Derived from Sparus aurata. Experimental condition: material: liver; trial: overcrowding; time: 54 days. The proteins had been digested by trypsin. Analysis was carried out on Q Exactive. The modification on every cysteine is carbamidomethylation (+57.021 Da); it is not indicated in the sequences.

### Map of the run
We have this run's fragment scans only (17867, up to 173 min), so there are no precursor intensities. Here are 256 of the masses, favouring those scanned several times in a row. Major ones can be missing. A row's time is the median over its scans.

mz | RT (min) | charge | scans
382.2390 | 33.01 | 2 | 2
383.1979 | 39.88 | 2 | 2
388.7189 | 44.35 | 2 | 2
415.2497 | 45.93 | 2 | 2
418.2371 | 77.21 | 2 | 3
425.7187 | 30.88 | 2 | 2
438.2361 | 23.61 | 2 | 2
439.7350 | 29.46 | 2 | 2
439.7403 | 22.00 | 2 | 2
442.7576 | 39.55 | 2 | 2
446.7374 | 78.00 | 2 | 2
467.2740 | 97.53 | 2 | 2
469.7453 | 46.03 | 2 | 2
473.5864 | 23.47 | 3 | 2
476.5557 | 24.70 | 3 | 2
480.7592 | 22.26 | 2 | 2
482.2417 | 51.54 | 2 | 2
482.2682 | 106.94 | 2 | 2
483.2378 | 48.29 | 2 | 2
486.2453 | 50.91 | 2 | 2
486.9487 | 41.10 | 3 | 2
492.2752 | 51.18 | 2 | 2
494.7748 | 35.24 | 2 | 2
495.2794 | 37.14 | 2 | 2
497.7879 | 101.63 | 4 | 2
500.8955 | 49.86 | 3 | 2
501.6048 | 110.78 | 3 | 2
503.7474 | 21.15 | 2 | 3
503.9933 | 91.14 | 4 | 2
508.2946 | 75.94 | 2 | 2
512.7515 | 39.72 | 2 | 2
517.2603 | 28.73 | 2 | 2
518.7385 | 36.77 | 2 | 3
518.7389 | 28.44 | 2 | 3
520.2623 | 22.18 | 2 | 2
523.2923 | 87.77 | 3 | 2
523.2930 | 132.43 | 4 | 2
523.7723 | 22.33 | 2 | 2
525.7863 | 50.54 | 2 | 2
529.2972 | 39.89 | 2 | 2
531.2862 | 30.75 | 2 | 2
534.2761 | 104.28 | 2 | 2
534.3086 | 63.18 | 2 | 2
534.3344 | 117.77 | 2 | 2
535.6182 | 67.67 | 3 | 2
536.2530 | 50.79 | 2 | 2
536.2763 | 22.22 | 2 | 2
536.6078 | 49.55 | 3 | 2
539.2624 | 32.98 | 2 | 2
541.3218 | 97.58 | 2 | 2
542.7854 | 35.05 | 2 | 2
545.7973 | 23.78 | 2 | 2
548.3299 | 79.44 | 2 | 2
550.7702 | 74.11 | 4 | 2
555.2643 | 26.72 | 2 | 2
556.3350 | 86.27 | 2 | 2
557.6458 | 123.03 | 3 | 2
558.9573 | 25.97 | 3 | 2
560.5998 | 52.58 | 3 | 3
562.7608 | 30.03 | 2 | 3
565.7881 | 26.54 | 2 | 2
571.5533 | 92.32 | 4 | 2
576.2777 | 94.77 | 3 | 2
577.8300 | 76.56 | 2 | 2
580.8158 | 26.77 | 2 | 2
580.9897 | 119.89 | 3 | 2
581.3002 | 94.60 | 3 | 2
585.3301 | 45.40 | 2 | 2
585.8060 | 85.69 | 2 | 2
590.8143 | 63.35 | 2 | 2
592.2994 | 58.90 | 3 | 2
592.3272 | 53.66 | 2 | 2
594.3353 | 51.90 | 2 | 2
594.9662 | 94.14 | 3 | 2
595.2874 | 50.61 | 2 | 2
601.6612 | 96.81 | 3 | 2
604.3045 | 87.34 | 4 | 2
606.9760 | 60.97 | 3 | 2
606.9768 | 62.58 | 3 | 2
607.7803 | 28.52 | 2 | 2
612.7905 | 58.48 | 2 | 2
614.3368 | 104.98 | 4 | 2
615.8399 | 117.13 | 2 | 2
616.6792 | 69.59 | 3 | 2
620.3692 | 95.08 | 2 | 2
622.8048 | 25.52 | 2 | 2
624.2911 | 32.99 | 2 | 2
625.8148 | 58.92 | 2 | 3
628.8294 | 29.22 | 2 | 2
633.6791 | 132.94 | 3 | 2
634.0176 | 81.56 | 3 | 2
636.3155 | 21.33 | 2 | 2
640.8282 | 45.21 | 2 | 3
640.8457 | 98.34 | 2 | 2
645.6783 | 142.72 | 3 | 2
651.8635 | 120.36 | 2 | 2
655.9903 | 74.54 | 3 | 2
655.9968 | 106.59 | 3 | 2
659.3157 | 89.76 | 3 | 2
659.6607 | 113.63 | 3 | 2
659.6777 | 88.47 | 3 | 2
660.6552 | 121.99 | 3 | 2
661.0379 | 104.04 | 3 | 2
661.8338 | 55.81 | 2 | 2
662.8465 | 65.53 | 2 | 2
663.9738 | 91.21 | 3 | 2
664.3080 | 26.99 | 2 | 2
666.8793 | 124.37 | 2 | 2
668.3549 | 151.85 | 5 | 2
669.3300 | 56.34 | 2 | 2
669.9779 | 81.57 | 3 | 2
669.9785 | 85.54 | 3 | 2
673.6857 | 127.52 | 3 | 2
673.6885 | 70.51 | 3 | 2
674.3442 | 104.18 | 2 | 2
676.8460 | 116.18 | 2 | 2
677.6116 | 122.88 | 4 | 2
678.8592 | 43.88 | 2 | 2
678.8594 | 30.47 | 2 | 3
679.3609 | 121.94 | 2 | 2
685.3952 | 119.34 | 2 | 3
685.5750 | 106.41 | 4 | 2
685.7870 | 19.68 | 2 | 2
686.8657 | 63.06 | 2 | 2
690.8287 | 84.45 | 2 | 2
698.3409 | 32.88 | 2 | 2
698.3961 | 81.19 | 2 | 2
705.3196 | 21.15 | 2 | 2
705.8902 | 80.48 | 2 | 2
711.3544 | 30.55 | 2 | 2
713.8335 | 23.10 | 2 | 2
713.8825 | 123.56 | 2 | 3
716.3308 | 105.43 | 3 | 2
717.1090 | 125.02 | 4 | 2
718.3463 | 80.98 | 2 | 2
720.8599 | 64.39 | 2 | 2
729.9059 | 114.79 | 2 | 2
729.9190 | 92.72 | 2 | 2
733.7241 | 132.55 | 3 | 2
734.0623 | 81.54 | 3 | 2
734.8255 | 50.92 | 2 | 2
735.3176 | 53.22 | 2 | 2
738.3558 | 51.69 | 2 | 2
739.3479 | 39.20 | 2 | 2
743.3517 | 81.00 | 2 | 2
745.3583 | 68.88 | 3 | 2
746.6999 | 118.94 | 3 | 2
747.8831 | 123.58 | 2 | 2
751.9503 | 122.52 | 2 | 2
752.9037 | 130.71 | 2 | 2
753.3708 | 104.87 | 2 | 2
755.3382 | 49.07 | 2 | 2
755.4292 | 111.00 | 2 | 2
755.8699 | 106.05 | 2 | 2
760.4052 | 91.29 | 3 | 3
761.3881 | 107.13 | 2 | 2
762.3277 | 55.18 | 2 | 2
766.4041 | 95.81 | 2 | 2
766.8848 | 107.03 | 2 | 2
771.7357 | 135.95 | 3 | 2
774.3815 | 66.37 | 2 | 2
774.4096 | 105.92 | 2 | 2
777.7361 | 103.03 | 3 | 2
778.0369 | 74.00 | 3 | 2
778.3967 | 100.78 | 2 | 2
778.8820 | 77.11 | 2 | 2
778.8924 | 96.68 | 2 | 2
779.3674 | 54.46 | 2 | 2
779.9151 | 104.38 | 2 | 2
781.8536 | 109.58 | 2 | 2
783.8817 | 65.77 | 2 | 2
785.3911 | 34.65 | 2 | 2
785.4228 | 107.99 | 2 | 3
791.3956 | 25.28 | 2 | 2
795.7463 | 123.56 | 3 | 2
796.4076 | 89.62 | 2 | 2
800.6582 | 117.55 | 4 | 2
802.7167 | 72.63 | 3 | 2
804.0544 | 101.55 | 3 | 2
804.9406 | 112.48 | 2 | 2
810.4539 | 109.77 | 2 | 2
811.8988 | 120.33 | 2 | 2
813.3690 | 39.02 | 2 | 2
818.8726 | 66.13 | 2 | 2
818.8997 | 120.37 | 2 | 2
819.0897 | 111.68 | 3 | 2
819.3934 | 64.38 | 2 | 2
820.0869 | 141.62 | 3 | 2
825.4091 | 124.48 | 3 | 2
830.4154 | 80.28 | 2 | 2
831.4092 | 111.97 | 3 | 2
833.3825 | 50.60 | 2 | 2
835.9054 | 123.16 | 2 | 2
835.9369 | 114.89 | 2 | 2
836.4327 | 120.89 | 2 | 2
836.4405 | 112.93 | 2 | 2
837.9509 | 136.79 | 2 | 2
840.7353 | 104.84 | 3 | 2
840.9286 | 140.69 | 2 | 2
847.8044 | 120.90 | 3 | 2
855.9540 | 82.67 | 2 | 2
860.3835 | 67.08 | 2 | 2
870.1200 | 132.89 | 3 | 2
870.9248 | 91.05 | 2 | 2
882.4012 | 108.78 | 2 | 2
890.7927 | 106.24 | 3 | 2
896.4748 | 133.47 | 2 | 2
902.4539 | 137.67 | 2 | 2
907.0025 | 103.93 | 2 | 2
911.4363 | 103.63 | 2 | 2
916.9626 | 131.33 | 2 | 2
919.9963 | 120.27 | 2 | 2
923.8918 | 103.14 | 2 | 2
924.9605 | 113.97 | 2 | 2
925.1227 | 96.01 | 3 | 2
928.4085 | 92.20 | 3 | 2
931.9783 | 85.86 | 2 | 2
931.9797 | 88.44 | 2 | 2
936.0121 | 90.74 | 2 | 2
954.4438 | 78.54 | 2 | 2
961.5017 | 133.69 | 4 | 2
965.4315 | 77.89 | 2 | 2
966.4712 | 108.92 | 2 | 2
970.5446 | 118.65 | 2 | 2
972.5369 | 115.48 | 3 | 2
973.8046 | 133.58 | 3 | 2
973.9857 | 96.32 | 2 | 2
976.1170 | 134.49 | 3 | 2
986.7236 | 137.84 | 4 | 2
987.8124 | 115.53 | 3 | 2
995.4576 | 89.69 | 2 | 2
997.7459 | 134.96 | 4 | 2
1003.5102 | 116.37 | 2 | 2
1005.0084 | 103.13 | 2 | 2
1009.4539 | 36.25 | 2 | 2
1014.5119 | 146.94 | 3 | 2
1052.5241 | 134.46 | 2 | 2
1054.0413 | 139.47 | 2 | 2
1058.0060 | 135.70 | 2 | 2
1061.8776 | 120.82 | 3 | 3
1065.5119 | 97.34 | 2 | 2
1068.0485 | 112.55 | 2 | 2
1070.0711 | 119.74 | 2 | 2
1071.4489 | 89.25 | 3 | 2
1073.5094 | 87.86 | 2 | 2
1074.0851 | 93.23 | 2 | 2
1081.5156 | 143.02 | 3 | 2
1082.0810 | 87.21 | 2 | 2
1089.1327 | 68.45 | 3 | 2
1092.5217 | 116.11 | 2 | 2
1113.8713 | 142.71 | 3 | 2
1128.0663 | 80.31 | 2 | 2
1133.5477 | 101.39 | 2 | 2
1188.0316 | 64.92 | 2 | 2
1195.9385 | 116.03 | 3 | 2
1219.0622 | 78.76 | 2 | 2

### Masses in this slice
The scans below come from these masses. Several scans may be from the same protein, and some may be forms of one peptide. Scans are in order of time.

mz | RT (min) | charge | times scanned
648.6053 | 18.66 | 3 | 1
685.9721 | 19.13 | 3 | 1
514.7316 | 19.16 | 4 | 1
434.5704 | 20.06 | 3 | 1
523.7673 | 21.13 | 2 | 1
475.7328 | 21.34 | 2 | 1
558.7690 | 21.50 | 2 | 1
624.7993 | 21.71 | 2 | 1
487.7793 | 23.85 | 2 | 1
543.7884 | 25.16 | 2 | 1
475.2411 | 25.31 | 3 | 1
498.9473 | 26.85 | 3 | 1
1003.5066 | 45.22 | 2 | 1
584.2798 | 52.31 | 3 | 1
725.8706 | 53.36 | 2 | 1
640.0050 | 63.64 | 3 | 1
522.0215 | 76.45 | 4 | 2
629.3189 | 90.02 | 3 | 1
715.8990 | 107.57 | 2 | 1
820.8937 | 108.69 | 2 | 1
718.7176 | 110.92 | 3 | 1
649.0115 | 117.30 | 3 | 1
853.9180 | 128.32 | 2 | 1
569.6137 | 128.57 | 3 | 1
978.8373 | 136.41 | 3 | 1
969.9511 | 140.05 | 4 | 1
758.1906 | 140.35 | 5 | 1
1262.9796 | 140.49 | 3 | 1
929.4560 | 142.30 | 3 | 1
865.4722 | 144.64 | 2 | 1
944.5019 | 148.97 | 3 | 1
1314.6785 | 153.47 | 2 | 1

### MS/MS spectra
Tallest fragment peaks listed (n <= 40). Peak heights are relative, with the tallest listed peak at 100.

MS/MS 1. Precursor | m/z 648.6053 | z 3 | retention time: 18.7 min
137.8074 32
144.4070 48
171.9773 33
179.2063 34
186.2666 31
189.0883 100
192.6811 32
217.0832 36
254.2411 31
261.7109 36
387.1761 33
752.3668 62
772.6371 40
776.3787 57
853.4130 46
Ranked matches:
- SENEEM(ox)ETTTEEGKGEK | 60%
Protein: Heat shock protein 4b (HSPA4, A0A671WZW0), if the peptide is right
Fragment ions: 189.09 -> a2, 217.08 -> b2, 776.38 -> y7

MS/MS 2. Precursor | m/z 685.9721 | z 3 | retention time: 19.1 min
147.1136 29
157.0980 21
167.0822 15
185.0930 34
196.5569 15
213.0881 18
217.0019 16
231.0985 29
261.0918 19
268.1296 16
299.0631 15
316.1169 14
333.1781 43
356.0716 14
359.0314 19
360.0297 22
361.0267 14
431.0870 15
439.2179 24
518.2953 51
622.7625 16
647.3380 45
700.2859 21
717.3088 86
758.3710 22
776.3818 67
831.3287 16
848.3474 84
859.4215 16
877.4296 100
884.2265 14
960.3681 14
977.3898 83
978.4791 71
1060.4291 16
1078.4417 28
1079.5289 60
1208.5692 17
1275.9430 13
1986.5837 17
Ranked matches:
- KSENEEMETTTEEGKGEK | 99%
Protein: Heat shock protein 4b (HSPA4, A0A671WZW0)
Fragment ions: 147.11 -> y1, 213.09 -> ET-H2O internal, 231.10 -> ET internal, 261.09 -> EM internal, 316.12 -> EEG internal, 333.18 -> y3, 439.22 -> y8++, 518.30 -> y5, 647.34 -> y6, 700.29 -> b6-NH3, 717.31 -> b6, 758.37 -> y7-H2O, 776.38 -> y7, 831.33 -> b7-NH3, 848.35 -> b7, 859.42 -> y8-H2O, 877.43 -> y8, 960.37 -> b8-NH3, 977.39 -> b8, 978.48 -> y9, 1060.43 -> b9-H2O, 1078.44 -> b9, 1079.53 -> y10, 1208.57 -> y11

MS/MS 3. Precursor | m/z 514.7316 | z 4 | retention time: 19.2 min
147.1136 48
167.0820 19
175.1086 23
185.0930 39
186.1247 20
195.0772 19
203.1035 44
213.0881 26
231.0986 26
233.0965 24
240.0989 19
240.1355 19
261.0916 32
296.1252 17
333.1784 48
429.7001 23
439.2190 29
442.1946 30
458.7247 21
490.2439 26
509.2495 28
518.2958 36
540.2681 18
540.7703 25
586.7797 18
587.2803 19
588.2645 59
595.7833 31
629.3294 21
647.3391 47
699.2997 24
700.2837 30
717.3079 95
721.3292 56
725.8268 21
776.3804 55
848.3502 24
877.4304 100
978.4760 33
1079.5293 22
Same neutral mass as scan 2, at another charge and at about the same time. Recurring here: scan 2's y3, y5, y6, y7, y8, y8++, y9 and y10.
Ranked matches:
- KSENEEMETTTEEGKGEK | 99%
Protein: Heat shock protein 4b (HSPA4, A0A671WZW0)
Fragment ions: 147.11 -> y1, 175.11 -> TT-CO internal, 185.09 -> TT-H2O internal, 186.12 -> GK internal, 203.10 -> TT internal, 213.09 -> ET-H2O internal, 231.10 -> ET internal, 233.10 -> EM-CO internal, 261.09 -> EM internal, 333.18 -> y3, 439.22 -> y8++, 442.19 -> b4-NH3, 518.30 -> y5, 540.27 -> y10++, 588.26 -> b5, 595.78 -> y11-H2O++, 629.33 -> y6-H2O, 647.34 -> y6, 699.30 -> b6-H2O, 700.28 -> b6-NH3, 717.31 -> b6, 725.83 -> y13-H2O++, 776.38 -> y7, 848.35 -> b7, 877.43 -> y8, 978.48 -> y9, 1079.53 -> y10

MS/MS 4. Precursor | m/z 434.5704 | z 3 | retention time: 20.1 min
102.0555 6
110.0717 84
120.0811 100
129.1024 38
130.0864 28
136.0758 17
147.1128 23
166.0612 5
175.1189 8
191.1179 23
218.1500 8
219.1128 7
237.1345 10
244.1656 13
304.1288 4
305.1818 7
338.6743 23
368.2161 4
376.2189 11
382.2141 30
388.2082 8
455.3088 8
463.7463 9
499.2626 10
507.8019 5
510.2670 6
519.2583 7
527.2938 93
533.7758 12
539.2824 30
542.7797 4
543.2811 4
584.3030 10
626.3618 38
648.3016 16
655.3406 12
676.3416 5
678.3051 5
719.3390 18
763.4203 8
Ranked matches:
- RVVGDVHYASAK | 99%
Protein: C-1-tetrahydrofolate synthase, cytoplasmic (MTHFD1, A0A671XDP2)
Fragment ions: 110.07 -> imm H, 120.08 -> b2-NH3++, 129.10 -> y1-H2O, 130.09 -> y1-NH3, 136.08 -> imm Y, 147.11 -> y1, 218.15 -> y2, 237.13 -> VH internal, 305.18 -> y3, 338.67 -> y6++, 376.22 -> y4, 382.21 -> b7++, 388.21 -> y7++, 463.75 -> b8++, 499.26 -> b9++, 510.27 -> b5-NH3, 527.29 -> b5, 533.78 -> b10-H2O++, 539.28 -> y5, 542.78 -> b10++, 543.28 -> b10++ iso1, 626.36 -> b6, 676.34 -> y6, 763.42 -> b7

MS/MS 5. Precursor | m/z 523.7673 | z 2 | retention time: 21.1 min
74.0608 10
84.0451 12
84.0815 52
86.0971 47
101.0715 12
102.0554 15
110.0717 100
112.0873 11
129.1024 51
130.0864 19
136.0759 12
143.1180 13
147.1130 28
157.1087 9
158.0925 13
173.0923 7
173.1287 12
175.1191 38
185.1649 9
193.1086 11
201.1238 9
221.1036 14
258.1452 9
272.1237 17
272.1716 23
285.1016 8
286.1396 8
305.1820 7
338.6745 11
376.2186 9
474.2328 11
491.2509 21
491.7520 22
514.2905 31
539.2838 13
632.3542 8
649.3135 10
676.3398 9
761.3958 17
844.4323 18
Relative to scan 4, this peptide measures about 255.17 Da lighter. Shared peaks include scan 4's y1, y3, y4, y5, y6 and y6++. Shifted by that mass: scan 4's b5 to 272.12 (b3 here).
Ranked matches:
- VGDVHYASAK | 99%
Protein: C-1-tetrahydrofolate synthase, cytoplasmic (MTHFD1, A0A671XDP2)
Fragment ions: 84.08 -> imm K-NH3, 110.07 -> imm H, 129.10 -> a2, 130.09 -> y1-NH3, 136.08 -> imm Y, 147.11 -> y1, 201.12 -> y2-NH3, 272.12 -> b3, 305.18 -> y3, 338.67 -> y6++, 376.22 -> y4, 474.23 -> y9++, 539.28 -> y5, 676.34 -> y6

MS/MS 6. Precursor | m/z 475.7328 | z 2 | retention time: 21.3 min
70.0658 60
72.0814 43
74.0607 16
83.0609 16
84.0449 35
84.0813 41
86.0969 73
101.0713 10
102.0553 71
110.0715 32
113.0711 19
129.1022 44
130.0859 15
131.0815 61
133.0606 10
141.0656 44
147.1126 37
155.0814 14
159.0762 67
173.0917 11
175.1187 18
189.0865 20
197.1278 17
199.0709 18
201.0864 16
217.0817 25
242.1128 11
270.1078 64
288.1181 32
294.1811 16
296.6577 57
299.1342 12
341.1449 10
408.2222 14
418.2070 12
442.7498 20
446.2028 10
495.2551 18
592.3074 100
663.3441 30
Ranked matches:
- ASEAPSNFK | 99%
Protein: C-1-tetrahydrofolate synthase, cytoplasmic (MTHFD1, A0A671XDP2)
Fragment ions: 70.07 -> imm P, 84.04 -> imm E-H2O, 84.08 -> imm K-NH3, 102.06 -> imm E, 129.10 -> y1-H2O, 130.09 -> y1-NH3, 131.08 -> a2, 141.07 -> b2-H2O, 147.11 -> y1, 159.08 -> b2, 173.09 -> EA-CO internal, 189.09 -> SE-CO internal, 199.07 -> SE-H2O internal, 201.09 -> EA internal, 217.08 -> SE internal, 270.11 -> b3-H2O, 288.12 -> b3, 294.18 -> y2, 296.66 -> y5++, 299.13 -> PSN internal, 341.14 -> b4-H2O, 408.22 -> y3, 446.20 -> PSNF internal, 495.26 -> y4, 592.31 -> y5, 663.34 -> y6

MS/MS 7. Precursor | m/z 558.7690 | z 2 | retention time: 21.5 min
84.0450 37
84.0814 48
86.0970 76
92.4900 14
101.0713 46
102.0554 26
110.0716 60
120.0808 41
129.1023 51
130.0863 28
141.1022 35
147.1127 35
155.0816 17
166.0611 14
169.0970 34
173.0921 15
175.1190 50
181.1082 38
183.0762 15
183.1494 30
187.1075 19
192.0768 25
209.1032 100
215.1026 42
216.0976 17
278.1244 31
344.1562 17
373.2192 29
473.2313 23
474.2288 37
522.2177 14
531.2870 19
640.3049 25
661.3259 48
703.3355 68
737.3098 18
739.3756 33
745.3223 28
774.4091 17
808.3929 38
Ranked matches:
- VDAQGDEINR | 90%
Protein: SKICH domain-containing protein (calcoco2, A0A671WQG3)
Fragment ions: 84.05 -> imm E-H2O, 86.10 -> imm L/I, 101.07 -> imm Q, 102.06 -> imm E, 175.12 -> y1, 187.11 -> a2, 215.10 -> b2, 531.29 -> y4, 703.34 -> y6

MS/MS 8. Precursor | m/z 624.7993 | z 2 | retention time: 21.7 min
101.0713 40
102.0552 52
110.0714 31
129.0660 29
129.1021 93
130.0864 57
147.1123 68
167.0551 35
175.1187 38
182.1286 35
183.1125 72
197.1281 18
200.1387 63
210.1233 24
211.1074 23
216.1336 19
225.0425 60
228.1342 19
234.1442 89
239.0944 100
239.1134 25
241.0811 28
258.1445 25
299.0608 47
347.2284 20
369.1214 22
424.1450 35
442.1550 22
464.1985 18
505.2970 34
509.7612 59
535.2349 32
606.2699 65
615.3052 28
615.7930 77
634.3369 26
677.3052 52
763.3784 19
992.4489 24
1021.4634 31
Ranked matches:
- QVEEEEGTISK | 99%
Protein: Apolipoprotein C-II (apoc2, A0A671WIV1)
Fragment ions: 101.07 -> a1, 102.06 -> imm E, 129.10 -> y1-H2O, 130.09 -> y1-NH3, 147.11 -> y1, 200.14 -> a2, 210.12 -> b2-H2O, 211.11 -> b2-NH3, 216.13 -> y2-H2O, 228.13 -> b2, 234.14 -> y2, 347.23 -> y3, 505.30 -> y5, 615.79 -> parent-H2O++, 634.34 -> y6, 763.38 -> y7, 1021.46 -> y9

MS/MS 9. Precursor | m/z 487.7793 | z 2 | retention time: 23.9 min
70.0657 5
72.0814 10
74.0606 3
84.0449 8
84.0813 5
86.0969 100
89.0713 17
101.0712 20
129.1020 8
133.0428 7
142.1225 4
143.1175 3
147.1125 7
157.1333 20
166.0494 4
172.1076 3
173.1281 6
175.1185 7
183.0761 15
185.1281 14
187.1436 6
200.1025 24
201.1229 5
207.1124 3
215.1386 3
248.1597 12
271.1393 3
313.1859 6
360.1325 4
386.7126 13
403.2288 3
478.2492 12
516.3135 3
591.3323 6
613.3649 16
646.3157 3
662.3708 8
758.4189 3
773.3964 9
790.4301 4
Ranked matches:
- LAQAITETK | 99%
Protein: D-serine dehydratase (zgc:162816, A0A671YLA9)
Fragment ions: 74.06 -> imm T, 84.04 -> imm E-H2O, 84.08 -> imm K-NH3, 86.10 -> imm L/I, 101.07 -> imm Q, 129.10 -> y1-H2O, 147.11 -> y1, 157.13 -> a2, 185.13 -> b2, 187.14 -> IT-CO internal, 215.14 -> IT internal, 248.16 -> y2, 271.14 -> AQA internal, 313.19 -> b3, 386.71 -> y7-H2O++, 478.25 -> y4, 591.33 -> y5, 662.37 -> y6, 773.40 -> y7-NH3, 790.43 -> y7
Probable second peptide in the scan: AQCPIVER (2+, m/z 486.75): 175.12 -> y1, 200.10 -> b2, 360.13 -> b3, 403.23 -> y3, 516.31 -> y4, 613.36 -> y5

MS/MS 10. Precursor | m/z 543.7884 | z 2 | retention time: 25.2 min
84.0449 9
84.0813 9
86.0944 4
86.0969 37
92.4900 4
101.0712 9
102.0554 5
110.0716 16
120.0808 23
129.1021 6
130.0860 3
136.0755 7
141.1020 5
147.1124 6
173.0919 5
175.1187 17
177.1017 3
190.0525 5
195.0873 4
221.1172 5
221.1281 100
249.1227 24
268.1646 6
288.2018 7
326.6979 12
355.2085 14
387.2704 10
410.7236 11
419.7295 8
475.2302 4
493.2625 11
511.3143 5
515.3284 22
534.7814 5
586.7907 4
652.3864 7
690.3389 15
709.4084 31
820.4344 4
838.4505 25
Ranked matches:
- TFEGHQVLR | 99%
Protein: a variant or close relative of Carboxypeptidase A1 (CPA1, A0A671V097)
Fragment ions: 84.04 -> imm E-H2O, 86.10 -> imm L/I, 101.07 -> imm Q, 102.06 -> imm E, 110.07 -> imm H, 120.08 -> imm F, 175.12 -> y1, 195.09 -> GH internal, 221.13 -> a2, 249.12 -> b2, 288.20 -> y2, 326.70 -> y5++, 355.21 -> y6++, 387.27 -> y3, 410.72 -> y7-H2O++, 419.73 -> y7++, 493.26 -> y8++, 515.33 -> y4, 534.78 -> parent-H2O++, 652.39 -> y5, 709.41 -> y6, 820.43 -> y7-H2O, 838.45 -> y7

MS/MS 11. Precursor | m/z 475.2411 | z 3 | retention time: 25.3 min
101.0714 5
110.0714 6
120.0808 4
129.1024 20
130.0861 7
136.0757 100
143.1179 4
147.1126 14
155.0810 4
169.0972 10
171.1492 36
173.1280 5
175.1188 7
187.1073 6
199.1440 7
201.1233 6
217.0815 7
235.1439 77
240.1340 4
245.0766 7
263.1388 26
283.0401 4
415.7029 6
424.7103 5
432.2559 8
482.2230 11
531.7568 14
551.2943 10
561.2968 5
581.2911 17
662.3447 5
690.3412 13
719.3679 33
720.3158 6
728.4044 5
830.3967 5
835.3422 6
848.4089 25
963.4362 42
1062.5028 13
Ranked matches:
- VYVVDEGTEREK | 99%
Protein: Gelsolin (GSN, A0A671YZN2)
Fragment ions: 129.10 -> y1-H2O, 130.09 -> y1-NH3, 136.08 -> imm Y, 147.11 -> y1, 171.15 -> VV-CO internal, 199.14 -> VV internal, 217.08 -> DE-CO internal, 235.14 -> a2, 245.08 -> DE internal, 263.14 -> b2, 415.70 -> y7-H2O++, 424.71 -> y7++, 432.26 -> y3, 482.22 -> y8++, 531.76 -> y9++, 561.30 -> y4, 581.29 -> y10++, 662.34 -> y5, 719.37 -> y6, 830.40 -> y7-H2O, 848.41 -> y7, 963.44 -> y8, 1062.50 -> y9

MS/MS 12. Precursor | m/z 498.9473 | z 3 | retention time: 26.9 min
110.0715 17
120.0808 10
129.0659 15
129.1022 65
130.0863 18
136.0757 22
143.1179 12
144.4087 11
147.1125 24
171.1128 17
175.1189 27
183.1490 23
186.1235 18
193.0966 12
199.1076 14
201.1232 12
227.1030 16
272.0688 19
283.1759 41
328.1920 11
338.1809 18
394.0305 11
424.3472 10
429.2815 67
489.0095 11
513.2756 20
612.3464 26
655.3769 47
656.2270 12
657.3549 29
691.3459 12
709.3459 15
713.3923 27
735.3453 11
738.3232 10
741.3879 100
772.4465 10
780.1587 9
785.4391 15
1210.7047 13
Ranked matches:
- LRDAGVEVPEPGKK | 90%
Protein: Endoplasmic reticulum transmembrane protein (BCAP31, A0A671THR7)
Fragment ions: 129.10 -> y1-H2O, 130.09 -> y1-NH3, 147.11 -> y1, 283.18 -> PGK internal, 328.19 -> y6++, 429.28 -> y4, 513.28 -> b5, 612.35 -> b6, 655.38 -> y6, 713.39 -> a7, 741.39 -> b7

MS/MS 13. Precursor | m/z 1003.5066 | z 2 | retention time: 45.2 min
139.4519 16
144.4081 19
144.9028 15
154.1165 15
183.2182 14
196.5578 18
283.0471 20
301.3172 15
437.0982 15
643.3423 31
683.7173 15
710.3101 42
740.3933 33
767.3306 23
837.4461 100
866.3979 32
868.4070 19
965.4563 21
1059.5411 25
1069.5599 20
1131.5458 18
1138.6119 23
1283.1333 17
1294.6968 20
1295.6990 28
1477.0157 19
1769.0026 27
Ranked matches:
- TNEEVTPPPQAQAPQRSR | 60%
Protein: PH-interacting protein (PHIP, A0A671UVB2), if the peptide is right
Fragment ions: 868.41 -> b8, 965.46 -> b9, 1138.61 -> y10

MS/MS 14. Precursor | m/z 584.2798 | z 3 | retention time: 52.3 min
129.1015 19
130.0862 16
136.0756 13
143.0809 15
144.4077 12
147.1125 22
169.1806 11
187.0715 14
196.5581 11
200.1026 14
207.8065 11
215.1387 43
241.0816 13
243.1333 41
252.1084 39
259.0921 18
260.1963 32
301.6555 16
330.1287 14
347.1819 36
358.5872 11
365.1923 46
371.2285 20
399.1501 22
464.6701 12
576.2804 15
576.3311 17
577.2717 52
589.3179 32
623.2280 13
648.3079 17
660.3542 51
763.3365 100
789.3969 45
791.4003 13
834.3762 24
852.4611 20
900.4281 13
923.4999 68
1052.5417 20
Ranked matches:
- HNLPDADAQEAAEEIK | 99%
Protein: Glycerate kinase (GLYCTK, A0A671W8V3)
Fragment ions: 129.10 -> y1-H2O, 130.09 -> y1-NH3, 143.08 -> AA internal, 147.11 -> y1, 187.07 -> DA internal, 200.10 -> AQ internal, 215.14 -> EI-CO internal, 241.08 -> EE-H2O internal, 243.13 -> EI internal, 252.11 -> b2, 259.09 -> EE internal, 260.20 -> y2, 330.13 -> AEE internal, 347.18 -> b3-H2O, 365.19 -> b3, 371.23 -> y3-H2O, 399.15 -> PDAD internal, 577.27 -> b5, 589.32 -> y5, 648.31 -> b6, 660.35 -> y6, 763.34 -> b7, 789.40 -> y7, 834.38 -> b8, 900.43 -> y8-NH3

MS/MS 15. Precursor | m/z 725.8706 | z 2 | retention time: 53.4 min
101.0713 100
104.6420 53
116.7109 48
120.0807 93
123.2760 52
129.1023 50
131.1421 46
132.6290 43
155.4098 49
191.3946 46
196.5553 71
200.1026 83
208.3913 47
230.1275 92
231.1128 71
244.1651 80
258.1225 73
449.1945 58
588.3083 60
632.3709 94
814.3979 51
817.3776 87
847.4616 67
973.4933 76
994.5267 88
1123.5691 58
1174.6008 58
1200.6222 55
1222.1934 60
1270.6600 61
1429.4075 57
Ranked matches:
- AQQEFSQGVLTSR | 90%
Protein: Secretory carrier-associated membrane protein (SCAMP2, A0A671UKU8)
Fragment ions: 101.07 -> imm Q, 120.08 -> imm F, 200.10 -> b2, 632.37 -> y6, 847.46 -> y8, 994.53 -> y9, 1123.57 -> y10

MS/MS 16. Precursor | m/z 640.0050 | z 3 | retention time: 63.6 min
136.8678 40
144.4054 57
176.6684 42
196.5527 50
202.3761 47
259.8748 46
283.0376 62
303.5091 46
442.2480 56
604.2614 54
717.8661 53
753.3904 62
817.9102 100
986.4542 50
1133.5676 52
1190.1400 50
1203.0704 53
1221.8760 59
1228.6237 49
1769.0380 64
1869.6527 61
Ranked matches:
- GILEAPDRLEAAESYRK | 60%
Fragment ions: 717.87 -> y12++, 753.39 -> y6, 817.91 -> y14++

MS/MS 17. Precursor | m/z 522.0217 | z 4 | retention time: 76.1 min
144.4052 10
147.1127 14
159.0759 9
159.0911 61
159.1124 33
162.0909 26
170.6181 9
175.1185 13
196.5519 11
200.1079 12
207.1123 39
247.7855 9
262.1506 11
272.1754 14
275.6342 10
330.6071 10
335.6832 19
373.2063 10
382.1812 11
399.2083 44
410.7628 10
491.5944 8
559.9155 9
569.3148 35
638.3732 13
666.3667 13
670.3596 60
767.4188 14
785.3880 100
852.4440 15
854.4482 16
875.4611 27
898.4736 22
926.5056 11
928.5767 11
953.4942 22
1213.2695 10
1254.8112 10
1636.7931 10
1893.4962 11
Ranked matches:
- FSTGANRPGLWIDTGIHSR | 90%
Protein: Carboxypeptidase A1 (CPA1, A0A671V097)
Fragment ions: 159.08 -> TG internal, 159.09 -> imm W, 175.12 -> y1, 200.11 -> y3++, 207.11 -> a2, 262.15 -> y2, 335.68 -> y6++, 382.18 -> y3-NH3, 399.21 -> y3, 569.31 -> y5, 670.36 -> y6, 785.39 -> y7, 875.46 -> y16++, 898.47 -> y8

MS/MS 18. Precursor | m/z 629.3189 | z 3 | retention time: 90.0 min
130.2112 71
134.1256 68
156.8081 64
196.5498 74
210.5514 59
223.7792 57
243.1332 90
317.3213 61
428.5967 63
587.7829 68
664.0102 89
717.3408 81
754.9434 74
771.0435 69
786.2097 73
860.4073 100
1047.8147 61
Ranked matches:
- LELQDIGGTVDHGTAFGR | 60%
Protein: Glyoxalase domain-containing protein 4 (GLOD4, A0A671TI13), if the peptide is right
Fragment ions: 243.13 -> b2, 587.78 -> y12++, 860.41 -> y8

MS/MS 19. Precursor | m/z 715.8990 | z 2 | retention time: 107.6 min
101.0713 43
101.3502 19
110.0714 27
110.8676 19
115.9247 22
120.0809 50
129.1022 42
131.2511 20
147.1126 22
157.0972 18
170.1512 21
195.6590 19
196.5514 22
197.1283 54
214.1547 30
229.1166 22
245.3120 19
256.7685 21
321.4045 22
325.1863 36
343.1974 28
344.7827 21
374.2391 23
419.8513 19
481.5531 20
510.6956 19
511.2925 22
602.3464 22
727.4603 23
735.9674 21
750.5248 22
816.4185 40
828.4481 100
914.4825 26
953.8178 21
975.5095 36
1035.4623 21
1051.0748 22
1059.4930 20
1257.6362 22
Ranked matches:
- LTQIFPEDINLK | 99%
Protein: Un-named hu7910 (A0A671WG63)
Fragment ions: 101.07 -> imm Q, 120.08 -> imm F, 129.10 -> y1-H2O, 147.11 -> y1, 197.13 -> b2-H2O, 325.19 -> b3-H2O, 343.20 -> b3, 374.24 -> y3, 602.35 -> y5, 828.45 -> y7, 975.51 -> y8

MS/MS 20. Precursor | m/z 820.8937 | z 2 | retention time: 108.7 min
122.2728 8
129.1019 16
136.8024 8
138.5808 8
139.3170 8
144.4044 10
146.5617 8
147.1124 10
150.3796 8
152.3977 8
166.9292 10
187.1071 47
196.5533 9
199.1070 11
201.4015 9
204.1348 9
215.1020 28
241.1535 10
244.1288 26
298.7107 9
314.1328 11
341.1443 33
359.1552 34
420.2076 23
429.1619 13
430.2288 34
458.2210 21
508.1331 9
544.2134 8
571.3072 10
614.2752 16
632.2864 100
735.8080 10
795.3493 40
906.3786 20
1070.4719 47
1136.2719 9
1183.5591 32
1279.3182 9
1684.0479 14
Ranked matches:
- DVSGVLFQYPDTDGK | 99%
Protein: Glycine cleavage system P protein (GLDC, A0A671UM37)
Fragment ions: 129.10 -> y1-H2O, 147.11 -> y1, 187.11 -> a2, 204.13 -> y2, 215.10 -> b2, 244.13 -> VSG internal, 314.13 -> PDT internal, 341.14 -> b4-H2O, 359.16 -> b4, 420.21 -> y4, 429.16 -> PDTD internal, 430.23 -> a5, 458.22 -> b5, 571.31 -> b6, 614.28 -> y6-H2O, 632.29 -> y6, 795.35 -> y7, 906.38 -> y8-NH3, 1070.47 -> y9, 1183.56 -> y10

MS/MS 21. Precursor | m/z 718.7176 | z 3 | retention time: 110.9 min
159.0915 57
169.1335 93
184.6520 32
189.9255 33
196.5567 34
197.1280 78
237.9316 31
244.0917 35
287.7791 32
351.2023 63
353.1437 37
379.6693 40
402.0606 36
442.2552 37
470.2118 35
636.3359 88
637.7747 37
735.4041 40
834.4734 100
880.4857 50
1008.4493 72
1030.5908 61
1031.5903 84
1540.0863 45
Ranked matches:
- QIENAQHFGVPVVVAVN(deam)GFK | 90%
Protein: C-1-tetrahydrofolate synthase, cytoplasmic (MTHFD1, A0A671XDP2)
Fragment ions: 351.20 -> y3, 470.21 -> QHFG internal, 636.34 -> y6, 735.40 -> y7, 834.47 -> y8, 1008.45 -> b9-NH3, 1030.59 -> y10

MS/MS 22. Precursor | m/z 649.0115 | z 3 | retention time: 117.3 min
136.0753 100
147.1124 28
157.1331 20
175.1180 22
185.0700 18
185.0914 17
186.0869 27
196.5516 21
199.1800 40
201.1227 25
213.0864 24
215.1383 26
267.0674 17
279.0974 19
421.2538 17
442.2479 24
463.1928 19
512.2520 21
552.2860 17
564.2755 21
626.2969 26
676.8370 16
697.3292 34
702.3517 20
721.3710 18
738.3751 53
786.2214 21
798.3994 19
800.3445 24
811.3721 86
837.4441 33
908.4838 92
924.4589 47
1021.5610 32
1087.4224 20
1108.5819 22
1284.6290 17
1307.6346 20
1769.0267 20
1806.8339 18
Ranked matches:
- GLLHSTEVAILNANYMAK | 99%
Protein: Glycine cleavage system P protein (GLDC, A0A671UM37)
Fragment ions: 136.08 -> imm Y, 147.11 -> y1, 186.09 -> NA internal, 201.12 -> y2-NH3, 421.25 -> b4, 463.19 -> NANY internal, 512.25 -> y4, 626.30 -> y5, 697.33 -> y6, 738.38 -> b7, 811.37 -> y7, 837.44 -> b8, 908.48 -> b9, 924.46 -> y8, 1021.56 -> b10, 1108.58 -> y10

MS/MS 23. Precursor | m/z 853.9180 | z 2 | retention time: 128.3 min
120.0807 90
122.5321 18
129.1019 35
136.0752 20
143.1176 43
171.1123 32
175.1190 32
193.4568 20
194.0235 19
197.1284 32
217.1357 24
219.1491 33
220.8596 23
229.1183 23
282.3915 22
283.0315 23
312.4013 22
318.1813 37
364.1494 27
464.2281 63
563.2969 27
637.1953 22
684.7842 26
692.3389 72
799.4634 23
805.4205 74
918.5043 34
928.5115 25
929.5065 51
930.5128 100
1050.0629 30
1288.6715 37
Ranked matches:
- GLGTDEDTLIEVMASR | 90%
Protein: Annexin (ANXA1, A0A671W6F6)
Fragment ions: 143.12 -> a2, 171.11 -> b2, 175.12 -> y1, 464.23 -> y4, 563.30 -> y5, 692.34 -> y6, 805.42 -> y7, 918.50 -> y8

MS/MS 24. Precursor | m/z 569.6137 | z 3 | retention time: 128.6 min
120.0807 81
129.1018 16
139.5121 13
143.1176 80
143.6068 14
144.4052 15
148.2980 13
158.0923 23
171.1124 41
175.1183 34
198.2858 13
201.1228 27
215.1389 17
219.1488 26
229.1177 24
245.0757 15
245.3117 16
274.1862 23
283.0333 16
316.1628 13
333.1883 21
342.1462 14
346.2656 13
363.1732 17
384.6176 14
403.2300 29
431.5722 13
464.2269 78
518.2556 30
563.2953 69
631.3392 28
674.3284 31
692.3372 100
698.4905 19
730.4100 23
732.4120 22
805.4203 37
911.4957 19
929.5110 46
Same neutral mass as scan 23, in a different charge state and at about the same time. The peaks in common include scan 23's b2, y1, y4, y5, y6 and y7.
Ranked matches:
- GLGTDEDTLIEVMASR | 90%
Protein: Annexin (ANXA1, A0A671W6F6)
Fragment ions: 143.12 -> a2, 158.09 -> y1-NH3, 171.11 -> b2, 175.12 -> y1, 201.12 -> EV-CO internal, 215.14 -> TL internal, 229.12 -> EV internal, 245.08 -> DE internal, 316.16 -> y3-NH3, 333.19 -> y3, 464.23 -> y4, 563.30 -> y5, 674.33 -> y6-H2O, 692.34 -> y6, 805.42 -> y7

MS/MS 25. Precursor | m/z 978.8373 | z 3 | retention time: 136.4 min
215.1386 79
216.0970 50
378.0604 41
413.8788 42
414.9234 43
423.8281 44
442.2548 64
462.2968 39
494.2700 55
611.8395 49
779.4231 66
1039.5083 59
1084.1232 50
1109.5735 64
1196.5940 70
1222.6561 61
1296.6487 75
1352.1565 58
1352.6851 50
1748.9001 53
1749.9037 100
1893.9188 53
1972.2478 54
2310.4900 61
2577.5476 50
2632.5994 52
Ranked matches:
- TLQSINSLVDDGPKDEITTQVWTFAR | 90%
Protein: Angiotensinogen (AGT, A0A671TR53)
Fragment ions: 215.14 -> b2, 216.10 -> QS internal, 494.27 -> y4, 611.84 -> y10++, 779.42 -> y6, 1039.51 -> y18++, 1109.57 -> y9, 1196.59 -> y21++, 1222.66 -> y10, 1296.65 -> y23++, 1352.16 -> y24-NH3++, 1748.90 -> y15, 1749.90 -> y15 iso1

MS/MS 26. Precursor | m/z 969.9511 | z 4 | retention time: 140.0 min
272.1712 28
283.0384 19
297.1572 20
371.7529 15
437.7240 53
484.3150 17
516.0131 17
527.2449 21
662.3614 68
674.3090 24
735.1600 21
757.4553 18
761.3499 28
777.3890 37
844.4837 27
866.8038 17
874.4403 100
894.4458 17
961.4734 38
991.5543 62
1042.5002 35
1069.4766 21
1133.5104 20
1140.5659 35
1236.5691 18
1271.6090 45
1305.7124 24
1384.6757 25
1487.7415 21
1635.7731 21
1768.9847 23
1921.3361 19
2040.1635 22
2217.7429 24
Ranked matches:
- EISELAHNFVMINLEDEEEPKDDAFSPDGGYIPR | 90%
Protein: Thioredoxin domain-containing protein 12 (TXNDC12, A0A671VC81)
Fragment ions: 272.17 -> y2, 437.72 -> y8++, 527.24 -> PKDDA internal, 662.36 -> y6, 674.31 -> PKDDAF internal, 777.39 -> y7, 874.44 -> y8, 961.47 -> y9, 1140.57 -> b10, 1271.61 -> b11

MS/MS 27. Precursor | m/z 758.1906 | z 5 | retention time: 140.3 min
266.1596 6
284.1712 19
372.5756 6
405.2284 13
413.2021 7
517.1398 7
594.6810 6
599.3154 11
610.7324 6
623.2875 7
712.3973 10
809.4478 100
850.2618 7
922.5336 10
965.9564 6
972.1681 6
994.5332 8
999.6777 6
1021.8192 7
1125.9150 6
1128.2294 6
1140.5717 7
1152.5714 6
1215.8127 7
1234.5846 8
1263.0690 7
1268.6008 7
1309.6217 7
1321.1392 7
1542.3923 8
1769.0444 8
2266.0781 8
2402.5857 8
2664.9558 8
Ranked matches:
- TATEEEVLHSITEVNENSSFHGLIVQLPLDSIHK | 60%
Protein: C-1-tetrahydrofolate synthase, cytoplasmic (MTHFD1, A0A671XDP2), if the peptide is right
Fragment ions: 266.16 -> y2-H2O, 284.17 -> y2, 405.23 -> y7++, 413.20 -> PLDS internal, 599.32 -> y5, 712.40 -> y6, 809.45 -> y7, 922.53 -> y8, 972.17 -> y26+++, 994.53 -> y18-NH3++

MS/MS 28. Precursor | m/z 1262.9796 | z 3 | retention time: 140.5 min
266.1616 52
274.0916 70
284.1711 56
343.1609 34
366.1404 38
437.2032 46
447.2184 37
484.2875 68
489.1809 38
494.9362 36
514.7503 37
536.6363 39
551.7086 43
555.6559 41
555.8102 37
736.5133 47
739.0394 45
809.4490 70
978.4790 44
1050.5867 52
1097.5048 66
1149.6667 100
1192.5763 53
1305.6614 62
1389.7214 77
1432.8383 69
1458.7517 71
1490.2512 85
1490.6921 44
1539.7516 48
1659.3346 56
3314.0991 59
Ranked matches:
- TATEEEVLHSITEVNENSSFHGLIVQLPLDSIHK | 60%
Protein: C-1-tetrahydrofolate synthase, cytoplasmic (MTHFD1, A0A671XDP2), if the peptide is right
Fragment ions: 266.16 -> y2-H2O, 284.17 -> y2, 343.16 -> EVN internal, 484.29 -> y4, 489.18 -> TEEE internal, 809.45 -> y7, 1050.59 -> y9, 1097.50 -> b10, 1149.67 -> y10, 1192.58 -> b11-H2O, 1432.84 -> y13, 1539.75 -> b14

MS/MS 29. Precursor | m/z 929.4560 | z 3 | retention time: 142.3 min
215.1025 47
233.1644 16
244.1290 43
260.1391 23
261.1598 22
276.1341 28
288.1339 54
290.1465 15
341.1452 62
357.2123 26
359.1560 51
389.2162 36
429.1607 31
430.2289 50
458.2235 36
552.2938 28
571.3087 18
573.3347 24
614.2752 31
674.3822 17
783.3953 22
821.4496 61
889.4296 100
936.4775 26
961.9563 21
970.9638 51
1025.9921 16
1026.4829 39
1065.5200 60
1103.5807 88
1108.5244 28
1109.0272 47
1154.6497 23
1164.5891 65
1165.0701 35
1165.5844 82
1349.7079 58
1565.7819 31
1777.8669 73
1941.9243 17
Against scan 20, the neutral mass is about 1145.57 Da heavier. Recurring here: scan 20's b2, b4, b5 and b6. Shifted by that mass: that scan's y2 to 1349.71 (y12 here), y4 to 1565.78 (y14 here), y6 to 1777.87 (y16 here).
Ranked matches:
- DVSGVLFQYPDTDGKVEDFTALVDR | 99%
Protein: Glycine cleavage system P protein (GLDC, A0A671UM37)
Fragment ions: 215.10 -> b2, 233.16 -> LF-CO internal, 244.13 -> VSG internal, 261.16 -> LF internal, 276.13 -> FQ internal, 290.15 -> y2, 341.15 -> b4-H2O, 357.21 -> KVE internal, 359.16 -> b4, 389.22 -> y3, 429.16 -> PDTD internal, 430.23 -> a5, 458.22 -> b5, 571.31 -> b6, 573.33 -> y5, 614.28 -> PDTDGK internal, 674.38 -> y6, 783.40 -> y14++, 821.45 -> y7, 889.43 -> y16++, 936.48 -> y8, 961.96 -> y17-H2O++, 970.96 -> y17++, 1025.99 -> y18-H2O++, 1026.48 -> y18-NH3++, 1065.52 -> y9, 1108.52 -> y19++, 1109.03 -> y19++ iso1, 1164.59 -> y10, 1165.07 -> y20++, 1165.58 -> y10 iso1, 1349.71 -> y12, 1565.78 -> y14, 1777.87 -> y16

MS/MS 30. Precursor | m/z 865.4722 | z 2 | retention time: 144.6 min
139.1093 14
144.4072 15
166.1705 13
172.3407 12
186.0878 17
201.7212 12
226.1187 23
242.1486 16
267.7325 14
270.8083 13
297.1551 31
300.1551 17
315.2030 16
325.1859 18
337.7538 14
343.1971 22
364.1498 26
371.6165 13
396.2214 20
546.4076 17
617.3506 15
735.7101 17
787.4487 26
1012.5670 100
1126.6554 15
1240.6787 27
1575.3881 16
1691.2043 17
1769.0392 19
Ranked matches:
- AGLTFDLPQAVLELDK | 90%
Protein: Threonine synthase-like 2 (THNSL2, A0A671Y9U6)
Fragment ions: 242.15 -> b3, 297.16 -> PQA internal, 315.20 -> a4, 325.19 -> b4-H2O, 343.20 -> b4, 364.15 -> TFD internal, 396.22 -> PQAV internal, 617.35 -> y5, 787.45 -> y7, 1012.57 -> y9, 1240.68 -> y11

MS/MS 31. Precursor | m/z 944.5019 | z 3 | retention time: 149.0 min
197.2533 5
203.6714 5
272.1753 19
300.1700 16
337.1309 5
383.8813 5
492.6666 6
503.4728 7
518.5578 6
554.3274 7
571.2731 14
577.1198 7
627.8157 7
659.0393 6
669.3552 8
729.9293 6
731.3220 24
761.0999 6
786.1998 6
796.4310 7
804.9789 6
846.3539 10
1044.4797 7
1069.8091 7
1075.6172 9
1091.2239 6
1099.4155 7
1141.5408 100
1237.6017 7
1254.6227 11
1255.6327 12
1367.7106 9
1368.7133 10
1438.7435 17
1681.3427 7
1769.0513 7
Ranked matches:
- LWTGGPLADILQQALLPVVDHATCSR | 90%
Protein: pancreatic elastase II (LOC115584397, A0A671X997)
Fragment ions: 272.18 -> a2, 300.17 -> b2, 571.27 -> y10++, 627.82 -> y11++, 731.32 -> y6, 796.43 -> b8, 846.35 -> y7, 1044.48 -> y9, 1141.54 -> y10, 1237.60 -> y11-NH3, 1254.62 -> y11, 1255.63 -> y11 iso1, 1367.71 -> y12, 1368.71 -> y12 iso1, 1438.74 -> y13

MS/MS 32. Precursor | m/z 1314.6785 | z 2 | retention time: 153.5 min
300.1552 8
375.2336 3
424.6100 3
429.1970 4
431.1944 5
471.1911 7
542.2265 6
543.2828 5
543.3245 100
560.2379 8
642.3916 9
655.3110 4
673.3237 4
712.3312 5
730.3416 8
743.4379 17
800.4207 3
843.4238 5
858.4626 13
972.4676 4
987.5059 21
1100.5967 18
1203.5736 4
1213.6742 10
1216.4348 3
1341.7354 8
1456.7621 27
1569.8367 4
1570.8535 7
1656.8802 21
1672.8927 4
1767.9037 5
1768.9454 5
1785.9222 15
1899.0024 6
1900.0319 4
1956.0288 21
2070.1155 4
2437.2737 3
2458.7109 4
Ranked matches:
- EMLDALGLESIDQLIEDTVPASIR | 99%
Protein: Glycine cleavage system P protein (GLDC, A0A671UM37)
Fragment ions: 300.16 -> LDA internal, 375.23 -> y3, 431.19 -> MLDA internal, 471.19 -> b4-H2O, 542.23 -> b5-H2O, 543.32 -> y5, 560.24 -> b5, 642.39 -> y6, 655.31 -> b6-H2O, 673.32 -> b6, 712.33 -> b7-H2O, 730.34 -> b7, 743.44 -> y7, 843.42 -> b8, 858.46 -> y8, 972.47 -> b9, 987.51 -> y9, 1100.60 -> y10, 1213.67 -> y11, 1341.74 -> y12, 1456.76 -> y13, 1569.84 -> y14, 1570.85 -> y14 iso1, 1656.88 -> y15, 1767.90 -> y16-H2O, 1785.92 -> y16, 1899.00 -> y17, 1956.03 -> y18

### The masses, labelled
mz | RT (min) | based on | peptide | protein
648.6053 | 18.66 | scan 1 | SENEEM(ox)ETTTEEGKGEK (uncertain) | HSPA4, if the peptide is right
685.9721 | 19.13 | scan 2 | KSENEEMETTTEEGKGEK | HSPA4
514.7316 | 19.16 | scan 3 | KSENEEMETTTEEGKGEK | HSPA4
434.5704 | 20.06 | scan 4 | RVVGDVHYASAK | MTHFD1
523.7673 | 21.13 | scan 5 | VGDVHYASAK | MTHFD1
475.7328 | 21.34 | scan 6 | ASEAPSNFK | MTHFD1
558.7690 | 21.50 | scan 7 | VDAQGDEINR | calcoco2
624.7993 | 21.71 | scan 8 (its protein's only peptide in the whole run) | QVEEEEGTISK | apoc2 (rests on one peptide)
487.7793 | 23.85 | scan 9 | LAQAITETK | D-serine dehydratase (A0A671YLA9)
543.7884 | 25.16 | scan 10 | TFEGHQVLR | a variant or close relative of CPA1
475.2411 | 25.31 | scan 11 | VYVVDEGTEREK | GSN
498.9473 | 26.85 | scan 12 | LRDAGVEVPEPGKK | BCAP31
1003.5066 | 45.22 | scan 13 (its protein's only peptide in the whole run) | TNEEVTPPPQAQAPQRSR (uncertain) | PHIP, if the peptide is right (rests on one peptide)
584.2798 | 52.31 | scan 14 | HNLPDADAQEAAEEIK | GLYCTK
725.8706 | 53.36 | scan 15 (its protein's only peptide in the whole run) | AQQEFSQGVLTSR | SCAMP2 (rests on one peptide)
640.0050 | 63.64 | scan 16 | GILEAPDRLEAAESYRK (uncertain) | -
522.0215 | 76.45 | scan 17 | FSTGANRPGLWIDTGIHSR | CPA1
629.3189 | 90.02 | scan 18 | LELQDIGGTVDHGTAFGR (uncertain) | GLOD4, if the peptide is right
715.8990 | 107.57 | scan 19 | LTQIFPEDINLK | Un-named hu7910 (A0A671WG63)
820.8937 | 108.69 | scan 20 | DVSGVLFQYPDTDGK | GLDC
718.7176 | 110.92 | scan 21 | QIENAQHFGVPVVVAVN(deam)GFK | MTHFD1
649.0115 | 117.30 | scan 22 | GLLHSTEVAILNANYMAK | GLDC
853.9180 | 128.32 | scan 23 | GLGTDEDTLIEVMASR | ANXA1
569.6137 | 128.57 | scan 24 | GLGTDEDTLIEVMASR | ANXA1
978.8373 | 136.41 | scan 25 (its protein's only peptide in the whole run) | TLQSINSLVDDGPKDEITTQVWTFAR | AGT (rests on one peptide)
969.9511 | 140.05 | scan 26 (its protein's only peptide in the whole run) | EISELAHNFVMINLEDEEEPKDDAFSPDGGYIPR | TXNDC12 (rests on one peptide)
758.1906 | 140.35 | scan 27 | TATEEEVLHSITEVNENSSFHGLIVQLPLDSIHK (uncertain) | MTHFD1, if the peptide is right
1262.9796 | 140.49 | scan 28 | TATEEEVLHSITEVNENSSFHGLIVQLPLDSIHK (uncertain) | MTHFD1, if the peptide is right
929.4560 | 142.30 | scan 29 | DVSGVLFQYPDTDGKVEDFTALVDR | GLDC
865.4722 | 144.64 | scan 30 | AGLTFDLPQAVLELDK | THNSL2
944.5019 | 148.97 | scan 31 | LWTGGPLADILQQALLPVVDHATCSR | pancreatic elastase II (A0A671X997)
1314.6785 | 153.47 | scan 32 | EMLDALGLESIDQLIEDTVPASIR | GLDC

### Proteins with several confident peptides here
- Scans 4, 5, 6 and 21: 4 peptides of C-1-tetrahydrofolate synthase, cytoplasmic (MTHFD1, A0A671XDP2). These scans cover residues 250-261, 740-759 and 804-812 of its 934 residues. Scans 27 and 28 may belong here too.
- Scans 10 and 17: 2 peptides of Carboxypeptidase A1 (CPA1, A0A671V097) or of its close relatives.
- Scans 20, 22, 29 and 32: 4 peptides of Glycine cleavage system P protein (GLDC, A0A671UM37). These scans cover residues 76-99, 257-281 and 824-841 of its 1018 residues.